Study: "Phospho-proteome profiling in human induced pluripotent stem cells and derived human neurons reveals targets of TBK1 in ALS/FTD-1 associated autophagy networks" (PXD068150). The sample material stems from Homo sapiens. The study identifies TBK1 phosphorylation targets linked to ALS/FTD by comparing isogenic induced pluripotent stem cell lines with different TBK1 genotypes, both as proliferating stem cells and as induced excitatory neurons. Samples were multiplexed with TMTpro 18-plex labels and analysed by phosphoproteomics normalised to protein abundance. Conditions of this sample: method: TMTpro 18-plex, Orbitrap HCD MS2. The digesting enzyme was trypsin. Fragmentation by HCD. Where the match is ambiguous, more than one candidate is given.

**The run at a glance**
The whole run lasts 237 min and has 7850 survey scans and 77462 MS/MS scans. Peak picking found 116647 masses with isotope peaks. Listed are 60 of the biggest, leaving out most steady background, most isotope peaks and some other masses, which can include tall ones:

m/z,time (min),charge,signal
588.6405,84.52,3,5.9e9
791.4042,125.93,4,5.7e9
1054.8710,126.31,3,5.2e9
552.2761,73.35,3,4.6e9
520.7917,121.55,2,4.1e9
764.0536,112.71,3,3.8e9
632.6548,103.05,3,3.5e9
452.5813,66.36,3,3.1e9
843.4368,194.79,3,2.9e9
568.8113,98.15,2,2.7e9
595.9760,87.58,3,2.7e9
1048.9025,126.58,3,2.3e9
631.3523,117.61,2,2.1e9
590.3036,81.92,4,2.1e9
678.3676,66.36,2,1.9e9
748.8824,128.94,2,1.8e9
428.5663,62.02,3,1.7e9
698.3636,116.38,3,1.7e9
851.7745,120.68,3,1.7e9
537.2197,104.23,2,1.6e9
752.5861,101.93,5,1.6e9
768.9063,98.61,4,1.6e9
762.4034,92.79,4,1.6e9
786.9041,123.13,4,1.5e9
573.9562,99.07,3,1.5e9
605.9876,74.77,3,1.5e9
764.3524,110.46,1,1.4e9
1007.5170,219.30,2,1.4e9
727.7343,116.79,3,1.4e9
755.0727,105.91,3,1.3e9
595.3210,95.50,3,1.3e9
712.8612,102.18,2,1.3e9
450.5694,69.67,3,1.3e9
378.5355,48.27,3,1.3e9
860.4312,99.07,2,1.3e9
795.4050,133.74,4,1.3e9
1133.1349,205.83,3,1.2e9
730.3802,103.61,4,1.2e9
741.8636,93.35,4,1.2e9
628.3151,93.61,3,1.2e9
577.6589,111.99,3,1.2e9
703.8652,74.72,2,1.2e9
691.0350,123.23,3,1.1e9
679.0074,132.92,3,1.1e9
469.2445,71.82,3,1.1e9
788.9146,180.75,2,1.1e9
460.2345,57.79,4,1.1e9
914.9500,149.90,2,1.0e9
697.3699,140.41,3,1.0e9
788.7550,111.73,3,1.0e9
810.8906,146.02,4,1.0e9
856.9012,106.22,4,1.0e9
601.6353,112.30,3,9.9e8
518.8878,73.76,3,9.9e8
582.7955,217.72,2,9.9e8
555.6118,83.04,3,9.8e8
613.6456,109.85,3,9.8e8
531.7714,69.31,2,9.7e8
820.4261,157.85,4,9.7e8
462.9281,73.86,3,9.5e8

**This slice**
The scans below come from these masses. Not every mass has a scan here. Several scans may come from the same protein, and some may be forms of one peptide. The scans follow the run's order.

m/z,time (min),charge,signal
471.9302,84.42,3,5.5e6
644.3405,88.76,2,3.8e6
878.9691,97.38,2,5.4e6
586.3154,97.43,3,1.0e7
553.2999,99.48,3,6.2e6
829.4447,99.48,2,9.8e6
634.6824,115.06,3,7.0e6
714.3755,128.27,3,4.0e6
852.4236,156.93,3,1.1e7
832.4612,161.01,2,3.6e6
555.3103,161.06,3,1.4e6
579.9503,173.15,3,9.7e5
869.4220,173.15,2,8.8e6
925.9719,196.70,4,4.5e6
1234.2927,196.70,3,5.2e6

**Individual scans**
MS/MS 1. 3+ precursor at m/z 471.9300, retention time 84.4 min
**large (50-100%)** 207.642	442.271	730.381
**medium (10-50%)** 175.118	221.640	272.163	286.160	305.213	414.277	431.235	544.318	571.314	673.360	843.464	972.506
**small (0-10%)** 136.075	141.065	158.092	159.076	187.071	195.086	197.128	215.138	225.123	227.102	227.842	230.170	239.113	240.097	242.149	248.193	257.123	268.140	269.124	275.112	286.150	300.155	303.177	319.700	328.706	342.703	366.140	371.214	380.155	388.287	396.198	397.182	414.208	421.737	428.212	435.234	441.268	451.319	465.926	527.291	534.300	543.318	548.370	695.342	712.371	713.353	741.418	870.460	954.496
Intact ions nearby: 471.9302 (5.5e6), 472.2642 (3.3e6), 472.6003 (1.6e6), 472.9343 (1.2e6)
First choice: [TMTpro]-HEIGELQQR, probability 99%
Fragment ions: 175.118 (y1), 303.177 (y2), 431.235 (y3), 544.318 (y4), 673.360 (y5), 730.381 (y6), 843.464 (y7), 972.506 (y8), 442.271 (b1), 221.640 (b1^2), 571.314 (b2), 286.160 (b2^2), 342.703 (b3^2), 741.418 (b4), 371.214 (b4^2), 870.460 (b5), 158.092 (y1-NH3), 286.150 (y2-NH3), 414.208 (y3-NH3), 527.291 (y4-NH3), 712.371 (y6-H2O), 713.353 (y6-NH3), 954.496 (y8-H2O), 414.277 (a1), 543.318 (a2), 465.926 (parent-H2O^3), 159.076 (internal GE-CO), 187.071 (internal GE), 242.149 (internal LQ), 257.123 (internal QQ), 300.155 (internal EIG), 428.212 (internal GELQ), 305.213 (intact tag)

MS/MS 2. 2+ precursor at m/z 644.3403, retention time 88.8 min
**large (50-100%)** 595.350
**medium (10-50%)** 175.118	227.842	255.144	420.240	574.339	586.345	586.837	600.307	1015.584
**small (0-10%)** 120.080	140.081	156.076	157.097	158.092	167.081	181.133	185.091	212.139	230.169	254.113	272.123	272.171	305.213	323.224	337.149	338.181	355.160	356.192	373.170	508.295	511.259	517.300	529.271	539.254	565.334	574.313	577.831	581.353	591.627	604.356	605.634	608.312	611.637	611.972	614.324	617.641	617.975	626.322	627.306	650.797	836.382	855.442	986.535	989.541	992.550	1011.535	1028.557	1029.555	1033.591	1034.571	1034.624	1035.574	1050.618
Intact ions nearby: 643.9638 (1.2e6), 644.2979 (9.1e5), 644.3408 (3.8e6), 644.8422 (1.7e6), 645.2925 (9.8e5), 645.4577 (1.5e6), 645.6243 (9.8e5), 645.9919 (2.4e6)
First choice: [TMTpro]-LSRGS[Phospho]IDR, probability 75%; alternatively [TMTpro]-LS[Phospho]RGSIDR, probability 15%
The site of the modification is ambiguous.
Fragment ions for the leading candidate: 175.118 (y1), 158.092 (y1-NH3), 529.271 (y5-H3PO4), 1015.584 (b7-H3PO4), 508.295 (b7-H3PO4^2), 595.350 (parent-H3PO4^2), 305.213 (intact tag)

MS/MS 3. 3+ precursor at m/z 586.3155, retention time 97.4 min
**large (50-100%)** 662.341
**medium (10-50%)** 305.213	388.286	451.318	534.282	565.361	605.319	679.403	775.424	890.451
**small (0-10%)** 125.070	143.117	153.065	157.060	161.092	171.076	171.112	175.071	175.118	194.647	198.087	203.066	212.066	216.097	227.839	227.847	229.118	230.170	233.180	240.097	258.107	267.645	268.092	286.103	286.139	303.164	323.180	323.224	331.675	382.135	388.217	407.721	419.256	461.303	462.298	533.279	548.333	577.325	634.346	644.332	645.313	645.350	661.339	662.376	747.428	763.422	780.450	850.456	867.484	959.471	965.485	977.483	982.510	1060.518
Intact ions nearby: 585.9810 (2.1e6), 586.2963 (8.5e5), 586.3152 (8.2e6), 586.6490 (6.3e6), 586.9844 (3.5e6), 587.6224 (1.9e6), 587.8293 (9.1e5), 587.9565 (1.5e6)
First choice: [TMTpro]-NDAGIDSTNNK[TMTpro], probability 99%
Fragment ions: 451.318 (y1), 565.361 (y2), 679.403 (y3), 780.450 (y4), 867.484 (y5), 982.510 (y6), 419.256 (b1), 534.282 (b2), 605.319 (b3), 662.341 (b4), 775.424 (b5), 890.451 (b6), 977.483 (b7), 548.333 (y2-NH3), 662.376 (y3-NH3), 763.422 (y4-NH3), 850.456 (y5-NH3), 965.485 (y6-NH3), 644.332 (b4-H2O), 645.313 (b4-NH3), 959.471 (b7-H2O), 1060.518 (b8-H2O), 577.325 (a3), 634.346 (a4), 747.428 (a5), 143.117 (internal GI-CO), 171.112 (internal GI), 175.071 (internal DS-CO), 198.087 (internal TN-H2O), 203.066 (internal DS), 216.097 (internal TN), 229.118 (internal ID), 286.139 (internal GID), 305.213 (intact tag)

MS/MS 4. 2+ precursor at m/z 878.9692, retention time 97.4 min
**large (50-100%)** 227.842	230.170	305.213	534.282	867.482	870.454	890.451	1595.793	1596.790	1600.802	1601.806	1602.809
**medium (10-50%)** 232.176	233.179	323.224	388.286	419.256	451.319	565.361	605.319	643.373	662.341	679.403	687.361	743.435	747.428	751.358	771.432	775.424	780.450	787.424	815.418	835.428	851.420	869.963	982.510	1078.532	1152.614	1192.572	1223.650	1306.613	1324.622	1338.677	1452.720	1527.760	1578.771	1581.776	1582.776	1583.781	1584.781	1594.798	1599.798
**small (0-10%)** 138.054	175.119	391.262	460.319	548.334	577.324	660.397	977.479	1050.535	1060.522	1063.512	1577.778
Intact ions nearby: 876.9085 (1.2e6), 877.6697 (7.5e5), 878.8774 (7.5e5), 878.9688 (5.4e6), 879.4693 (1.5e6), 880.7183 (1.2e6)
Same neutral mass as scan 3, in a different charge state and at about the same time. The peaks in common include scan 3's b6, b7, y1, y2, y3, y4, y5 and y6.
First choice: [TMTpro]-NDAGIDSTNNK[TMTpro], probability 99%
Fragment ions: 451.319 (y1), 565.361 (y2), 679.403 (y3), 780.450 (y4), 867.482 (y5), 982.510 (y6), 1152.614 (y8), 1223.650 (y9), 1338.677 (y10), 419.256 (b1), 534.282 (b2), 605.319 (b3), 662.341 (b4), 775.424 (b5), 890.451 (b6), 977.479 (b7), 1078.532 (b8), 1192.572 (b9), 1306.613 (b10), 548.334 (y2-NH3), 1060.522 (b8-H2O), 391.262 (a1), 577.324 (a3), 747.428 (a5), 1050.535 (a8), 869.963 (parent-H2O^2), 870.454 (parent-NH3^2), 305.213 (intact tag)

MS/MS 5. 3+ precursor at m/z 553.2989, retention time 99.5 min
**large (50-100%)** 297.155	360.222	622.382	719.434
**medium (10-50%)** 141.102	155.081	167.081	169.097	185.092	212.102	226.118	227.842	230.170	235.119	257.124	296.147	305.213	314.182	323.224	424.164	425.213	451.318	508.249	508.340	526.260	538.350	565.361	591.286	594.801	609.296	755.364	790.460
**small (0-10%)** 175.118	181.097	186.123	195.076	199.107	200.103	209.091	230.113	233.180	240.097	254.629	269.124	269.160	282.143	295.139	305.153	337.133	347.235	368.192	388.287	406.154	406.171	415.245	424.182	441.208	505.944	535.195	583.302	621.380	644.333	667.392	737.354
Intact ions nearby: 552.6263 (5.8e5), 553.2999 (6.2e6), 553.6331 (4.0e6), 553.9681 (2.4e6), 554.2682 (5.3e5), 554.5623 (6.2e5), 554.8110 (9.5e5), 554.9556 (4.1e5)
First choice: [Acetyl]-AAPAQQTTQPGGGK[TMTpro], probability 99%
Fragment ions: 451.318 (y1), 508.340 (y2), 565.361 (y3), 622.382 (y4), 719.434 (y5), 360.222 (y5^2), 185.092 (b2), 282.143 (b3), 609.296 (b6), 167.081 (b2-H2O), 591.286 (b6-H2O), 141.102 (internal AP-CO), 155.081 (internal PG), 169.097 (internal AP), 200.103 (internal AQ), 212.102 (internal PGG), 226.118 (internal QP), 230.113 (internal QT), 257.124 (internal QQ), 269.124 (internal PGGG), 297.155 (internal PAQ), 368.192 (internal APAQ), 425.213 (internal PAQQ), 526.260 (internal PAQQT), 305.213 (intact tag)

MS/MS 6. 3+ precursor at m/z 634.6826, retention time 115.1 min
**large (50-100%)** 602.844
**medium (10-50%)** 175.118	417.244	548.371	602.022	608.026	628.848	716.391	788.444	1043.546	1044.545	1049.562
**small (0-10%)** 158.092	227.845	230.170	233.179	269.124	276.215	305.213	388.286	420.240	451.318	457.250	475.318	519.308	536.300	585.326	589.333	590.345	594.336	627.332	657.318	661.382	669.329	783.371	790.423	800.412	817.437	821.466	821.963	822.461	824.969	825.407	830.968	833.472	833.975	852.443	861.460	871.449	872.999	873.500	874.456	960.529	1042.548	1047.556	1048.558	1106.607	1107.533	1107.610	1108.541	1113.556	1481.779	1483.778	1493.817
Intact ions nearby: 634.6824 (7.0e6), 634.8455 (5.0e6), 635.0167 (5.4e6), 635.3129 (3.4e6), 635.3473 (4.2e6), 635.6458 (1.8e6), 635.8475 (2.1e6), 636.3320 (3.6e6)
First choice: [TMTpro]-DVAAEAVARS[Phospho]PK[TMTpro], probability 99%
Fragment ions: 451.318 (y1), 548.371 (y2), 420.240 (b1), 519.308 (b2), 590.345 (b3), 661.382 (b4), 790.423 (b5), 861.460 (b6), 960.529 (b7), 594.336 (b9^2), 585.326 (b9-H2O^2), 628.848 (b10-H3PO4^2), 669.329 (b10-NH3^2), 833.472 (a6), 602.022 (parent-H3PO4^3), 305.213 (intact tag)
Likely co-fragmented peptide: [TMTpro]-M[Oxidation]TLADIER (2+, m/z 634.85): 175.118 (y1), 417.244 (y3), 716.391 (y6), 817.437 (y7), 852.443 (b5)

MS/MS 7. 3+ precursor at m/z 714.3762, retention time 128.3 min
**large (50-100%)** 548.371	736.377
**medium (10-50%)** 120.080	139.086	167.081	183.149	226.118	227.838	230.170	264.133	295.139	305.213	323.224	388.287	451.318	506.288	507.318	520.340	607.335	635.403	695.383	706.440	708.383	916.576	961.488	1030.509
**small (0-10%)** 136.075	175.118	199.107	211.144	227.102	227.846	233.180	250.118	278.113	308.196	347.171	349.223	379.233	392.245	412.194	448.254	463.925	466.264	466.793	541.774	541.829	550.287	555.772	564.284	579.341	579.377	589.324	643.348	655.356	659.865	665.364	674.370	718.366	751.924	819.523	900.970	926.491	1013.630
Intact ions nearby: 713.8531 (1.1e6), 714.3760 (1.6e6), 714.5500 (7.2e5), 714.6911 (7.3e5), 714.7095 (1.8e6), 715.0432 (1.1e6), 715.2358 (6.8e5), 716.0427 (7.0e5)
First choice: [TMTpro]-SNTEPQS[Phospho]PPIASPK[TMTpro], probability 99%
Fragment ions: 451.318 (y1), 548.371 (y2), 635.403 (y3), 706.440 (y4), 819.523 (y5), 916.576 (y6), 1013.630 (y7), 507.318 (y7^2), 392.245 (b1), 506.288 (b2), 607.335 (b3), 736.377 (b4), 961.488 (b6), 541.829 (y8-H3PO4^2), 589.324 (b3-H2O), 718.366 (b4-H2O), 1030.509 (b7-H3PO4), 579.341 (a3), 708.383 (a4), 183.149 (internal PI-CO), 199.107 (internal EP-CO), 211.144 (internal PI), 226.118 (internal PQ), 227.102 (internal EP), 308.196 (internal PPI), 379.233 (internal PPIA), 466.264 (internal PPIAS), 305.213 (intact tag)

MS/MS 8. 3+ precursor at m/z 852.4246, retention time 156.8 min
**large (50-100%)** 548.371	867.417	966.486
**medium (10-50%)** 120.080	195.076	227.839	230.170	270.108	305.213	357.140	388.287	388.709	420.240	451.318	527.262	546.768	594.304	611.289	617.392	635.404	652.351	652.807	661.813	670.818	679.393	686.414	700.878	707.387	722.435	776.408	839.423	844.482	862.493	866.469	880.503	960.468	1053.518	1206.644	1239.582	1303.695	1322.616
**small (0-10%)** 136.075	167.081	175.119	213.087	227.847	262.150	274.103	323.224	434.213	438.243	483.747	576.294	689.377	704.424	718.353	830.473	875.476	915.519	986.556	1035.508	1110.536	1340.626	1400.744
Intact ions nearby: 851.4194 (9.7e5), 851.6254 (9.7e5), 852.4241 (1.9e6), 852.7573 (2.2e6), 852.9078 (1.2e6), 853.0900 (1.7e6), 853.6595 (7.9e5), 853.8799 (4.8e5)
First choice: [TMTpro]-DSSLC[Carbamidomethyl]VSGETLAAGT[Phospho]SSPK[TMTpro], probability 40%; alternatively [TMTpro]-DSSLC[Carbamidomethyl]VSGET[Phospho]LAAGTSSPK[TMTpro], probability 30%; alternatively [TMTpro]-DSSLC[Carbamidomethyl]VSGETLAAGTS[Phospho]SPK[TMTpro], probability 20%; alternatively [TMTpro]-DSSLC[Carbamidomethyl]VSGETLAAGTSS[Phospho]PK[TMTpro], probability 10%
The site of the modification is ambiguous.
Fragment ions for the leading candidate: 451.318 (y1), 548.371 (y2), 635.404 (y3), 722.435 (y4), 960.468 (y6), 420.240 (b1), 594.304 (b3), 707.387 (b4), 867.417 (b5), 966.486 (b6), 1053.518 (b7), 1110.536 (b8), 1239.582 (b9), 1340.626 (b10), 617.392 (y3-H2O), 704.424 (y4-H2O), 862.493 (y6-H3PO4), 576.294 (b3-H2O), 689.377 (b4-H2O), 1035.508 (b7-H2O), 1322.616 (b10-H2O), 679.393 (a4), 839.423 (a5), 274.103 (internal SGE), 305.213 (intact tag)

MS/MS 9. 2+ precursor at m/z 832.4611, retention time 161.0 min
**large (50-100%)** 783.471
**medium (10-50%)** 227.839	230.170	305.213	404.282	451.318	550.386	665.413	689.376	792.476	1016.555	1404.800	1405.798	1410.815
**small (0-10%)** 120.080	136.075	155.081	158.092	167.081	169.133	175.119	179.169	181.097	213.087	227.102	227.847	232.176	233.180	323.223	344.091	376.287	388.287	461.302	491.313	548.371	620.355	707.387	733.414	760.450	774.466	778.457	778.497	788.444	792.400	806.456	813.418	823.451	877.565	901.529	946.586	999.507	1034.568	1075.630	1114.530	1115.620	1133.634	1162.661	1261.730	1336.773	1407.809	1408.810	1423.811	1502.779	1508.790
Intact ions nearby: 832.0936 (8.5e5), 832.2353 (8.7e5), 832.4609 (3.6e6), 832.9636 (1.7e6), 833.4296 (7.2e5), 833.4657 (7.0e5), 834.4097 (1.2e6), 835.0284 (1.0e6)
First choice: [TMTpro]-VSES[Phospho]VIDVK[TMTpro], probability 99%
Fragment ions: 451.318 (y1), 550.386 (y2), 665.413 (y3), 778.497 (y4), 877.565 (y5), 404.282 (b1), 491.313 (b2), 620.355 (b3), 999.507 (b6), 1114.530 (b7), 946.586 (y6-H3PO4), 1075.630 (y7-H3PO4), 1162.661 (y8-H3PO4), 689.376 (b4-H3PO4), 788.444 (b5-H3PO4), 901.529 (b6-H3PO4), 1016.555 (b7-H3PO4), 1115.620 (b8-H3PO4), 376.287 (a1), 783.471 (parent-H3PO4^2), 823.451 (parent-H2O^2), 305.213 (intact tag)

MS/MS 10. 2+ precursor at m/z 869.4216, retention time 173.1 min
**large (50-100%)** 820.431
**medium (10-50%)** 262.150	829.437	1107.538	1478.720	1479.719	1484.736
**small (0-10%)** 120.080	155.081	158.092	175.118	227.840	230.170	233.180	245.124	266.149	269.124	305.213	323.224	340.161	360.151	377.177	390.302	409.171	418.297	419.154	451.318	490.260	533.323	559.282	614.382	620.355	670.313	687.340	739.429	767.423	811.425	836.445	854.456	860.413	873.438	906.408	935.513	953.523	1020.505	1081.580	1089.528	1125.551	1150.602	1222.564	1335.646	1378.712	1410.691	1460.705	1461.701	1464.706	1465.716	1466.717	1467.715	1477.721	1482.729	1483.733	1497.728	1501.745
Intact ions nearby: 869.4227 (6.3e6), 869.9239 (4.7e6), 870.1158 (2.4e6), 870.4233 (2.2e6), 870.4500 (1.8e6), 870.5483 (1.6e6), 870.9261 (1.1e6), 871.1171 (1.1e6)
First choice: [TMTpro]-IDSFSVQS[Phospho]LDSR, probability 99%
Fragment ions: 175.118 (y1), 262.150 (y2), 377.177 (y3), 490.260 (y4), 418.297 (b1), 533.323 (b2), 620.355 (b3), 767.423 (b4), 854.456 (b5), 953.523 (b6), 1081.580 (b7), 158.092 (y1-NH3), 245.124 (y2-NH3), 360.151 (y3-NH3), 559.282 (y5-H3PO4), 687.340 (y6-H3PO4), 873.438 (y8-H3PO4), 1020.505 (y9-H3PO4), 1107.538 (y10-H3PO4), 1222.564 (y11-H3PO4), 836.445 (b5-H2O), 935.513 (b6-H2O), 1150.602 (b8-H3PO4), 1378.712 (b10-H3PO4), 390.302 (a1), 739.429 (a4), 820.431 (parent-H3PO4^2), 860.413 (parent-H2O^2), 120.080 (immonium F), 305.213 (intact tag)

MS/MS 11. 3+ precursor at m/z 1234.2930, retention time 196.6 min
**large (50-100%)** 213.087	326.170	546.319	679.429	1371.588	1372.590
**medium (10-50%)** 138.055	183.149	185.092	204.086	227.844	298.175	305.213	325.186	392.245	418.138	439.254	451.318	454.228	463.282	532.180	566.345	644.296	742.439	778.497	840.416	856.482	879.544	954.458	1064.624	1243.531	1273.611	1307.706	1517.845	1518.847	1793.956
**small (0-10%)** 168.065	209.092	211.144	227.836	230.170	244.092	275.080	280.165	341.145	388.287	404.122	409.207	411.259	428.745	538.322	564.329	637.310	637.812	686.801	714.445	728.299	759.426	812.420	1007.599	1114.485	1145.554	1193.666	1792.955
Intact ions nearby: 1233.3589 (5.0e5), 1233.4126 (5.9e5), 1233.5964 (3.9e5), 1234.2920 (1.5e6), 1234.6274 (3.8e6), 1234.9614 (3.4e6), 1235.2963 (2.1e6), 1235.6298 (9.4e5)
First choice: [TMTpro]-SAT[Phospho]PVNC[Carbamidomethyl]EQPDILVSSTPINEGQTVLDK[TMTpro], probability 99%
Fragment ions: 451.318 (y1), 566.345 (y2), 679.429 (y3), 778.497 (y4), 879.544 (y5), 1007.599 (y6), 1064.624 (y7), 1193.666 (y8), 1307.706 (y9), 1517.845 (y11), 759.426 (y11^2), 1792.955 (y14), 392.245 (b1), 463.282 (b2), 644.296 (b3), 840.416 (b5), 954.458 (b6), 1114.485 (b7), 1243.531 (b8), 1371.588 (b9), 546.319 (b3-H3PO4), 742.439 (b5-H3PO4), 856.482 (b6-H3PO4), 1145.554 (b8-H3PO4), 1273.611 (b9-H3PO4), 812.420 (a5), 183.149 (internal PI-CO), 185.092 (internal PD-CO), 211.144 (internal PI), 213.087 (internal PD), 244.092 (internal NE), 275.080 (internal NC[Carbamidomethyl]), 325.186 (internal PIN), 326.170 (internal PDI), 341.145 (internal QPD), 404.122 (internal NC[Carbamidomethyl]E), 418.138 (internal C[Carbamidomethyl]EQ), 439.254 (internal PDIL), 454.228 (internal QPDI), 532.180 (internal NC[Carbamidomethyl]EQ), 538.322 (internal PDILV), 728.299 (internal PVNC[Carbamidomethyl]EQ), 305.213 (intact tag), 1372.590 (b9 iso1), 1518.847 (y11 iso1), 1793.956 (y14 iso1)

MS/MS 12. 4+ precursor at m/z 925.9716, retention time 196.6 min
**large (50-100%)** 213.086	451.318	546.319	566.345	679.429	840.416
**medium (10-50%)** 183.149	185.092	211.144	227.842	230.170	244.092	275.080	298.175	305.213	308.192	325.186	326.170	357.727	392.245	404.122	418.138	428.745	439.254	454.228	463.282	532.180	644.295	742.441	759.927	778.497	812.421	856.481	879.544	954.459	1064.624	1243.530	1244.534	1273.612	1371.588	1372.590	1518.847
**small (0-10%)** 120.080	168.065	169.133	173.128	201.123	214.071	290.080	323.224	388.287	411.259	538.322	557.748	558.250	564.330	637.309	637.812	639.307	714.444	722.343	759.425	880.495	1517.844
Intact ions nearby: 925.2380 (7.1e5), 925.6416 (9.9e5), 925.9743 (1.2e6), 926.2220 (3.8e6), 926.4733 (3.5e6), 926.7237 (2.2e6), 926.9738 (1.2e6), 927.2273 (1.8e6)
The same neutral mass as scan 11, at another charge and at about the same time. Recurring here: that scan's y1, y2, y3, y4, y5, y7, y11 and y11^2.
First choice: [TMTpro]-SAT[Phospho]PVNC[Carbamidomethyl]EQPDILVSSTPINEGQTVLDK[TMTpro], probability 99%
Fragment ions: 451.318 (y1), 566.345 (y2), 679.429 (y3), 778.497 (y4), 879.544 (y5), 1064.624 (y7), 1517.844 (y11), 759.425 (y11^2), 392.245 (b1), 463.282 (b2), 644.295 (b3), 840.416 (b5), 954.459 (b6), 1243.530 (b8), 1371.588 (b9), 546.319 (b3-H3PO4), 742.441 (b5-H3PO4), 856.481 (b6-H3PO4), 1273.612 (b9-H3PO4), 812.421 (a5), 173.128 (internal TV-CO), 183.149 (internal PI-CO), 185.092 (internal PD-CO), 201.123 (internal TV), 211.144 (internal PI), 213.086 (internal PD), 244.092 (internal NE), 275.080 (internal NC[Carbamidomethyl]), 290.080 (internal C[Carbamidomethyl]E), 325.186 (internal PIN), 326.170 (internal PDI), 404.122 (internal NC[Carbamidomethyl]E), 418.138 (internal C[Carbamidomethyl]EQ), 439.254 (internal PDIL), 454.228 (internal QPDI), 532.180 (internal NC[Carbamidomethyl]EQ), 538.322 (internal PDILV), 639.307 (internal PINEGQ), 305.213 (intact tag), 759.927 (y11^2 iso1), 1244.534 (b8 iso1), 1372.590 (b9 iso1), 1518.847 (y11 iso1)

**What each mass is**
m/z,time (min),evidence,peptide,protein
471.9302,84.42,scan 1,[TMTpro]-HEIGELQQR,TMF1
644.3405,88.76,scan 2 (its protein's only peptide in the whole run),[TMTpro]-LSRGS[Phospho]IDR (site uncertain),PTK2 (rests on one peptide)
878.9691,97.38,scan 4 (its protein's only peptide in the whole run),[TMTpro]-NDAGIDSTNNK[TMTpro],POC5 (rests on one peptide)
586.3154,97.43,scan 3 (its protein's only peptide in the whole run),[TMTpro]-NDAGIDSTNNK[TMTpro],POC5 (rests on one peptide)
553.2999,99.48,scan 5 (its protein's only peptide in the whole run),[Acetyl]-AAPAQQTTQPGGGK[TMTpro],THUMPD1 (rests on one peptide)
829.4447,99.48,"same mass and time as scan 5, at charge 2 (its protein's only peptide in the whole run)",[Acetyl]-AAPAQQTTQPGGGK[TMTpro],THUMPD1 (rests on one peptide)
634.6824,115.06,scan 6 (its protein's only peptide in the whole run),[TMTpro]-DVAAEAVARS[Phospho]PK[TMTpro],POMT2 (rests on one peptide)
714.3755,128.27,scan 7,[TMTpro]-SNTEPQS[Phospho]PPIASPK[TMTpro],TMF1
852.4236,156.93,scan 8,[TMTpro]-DSSLC[Carbamidomethyl]VSGETLAAGT[Phospho]SSPK[TMTpro] (site uncertain),TMF1
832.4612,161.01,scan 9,[TMTpro]-VSES[Phospho]VIDVK[TMTpro],TMF1
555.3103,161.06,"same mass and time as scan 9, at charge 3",[TMTpro]-VSES[Phospho]VIDVK[TMTpro],TMF1
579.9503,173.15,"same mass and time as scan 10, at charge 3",[TMTpro]-IDSFSVQS[Phospho]LDSR,TMF1
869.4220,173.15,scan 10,[TMTpro]-IDSFSVQS[Phospho]LDSR,TMF1
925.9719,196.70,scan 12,[TMTpro]-SAT[Phospho]PVNC[Carbamidomethyl]EQPDILVSSTPINEGQTVLDK[TMTpro],TMF1
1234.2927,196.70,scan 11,[TMTpro]-SAT[Phospho]PVNC[Carbamidomethyl]EQPDILVSSTPINEGQTVLDK[TMTpro],TMF1

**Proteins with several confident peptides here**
- Scans 1, 7, 8, 9, 10, 11 and 12: 6 peptides of TATA element modulatory factor (TMF1, P82094). These scans cover residues 66-79, 154-172, 196-204, 326-337, 399-426 and 741-749 of its 1093 residues.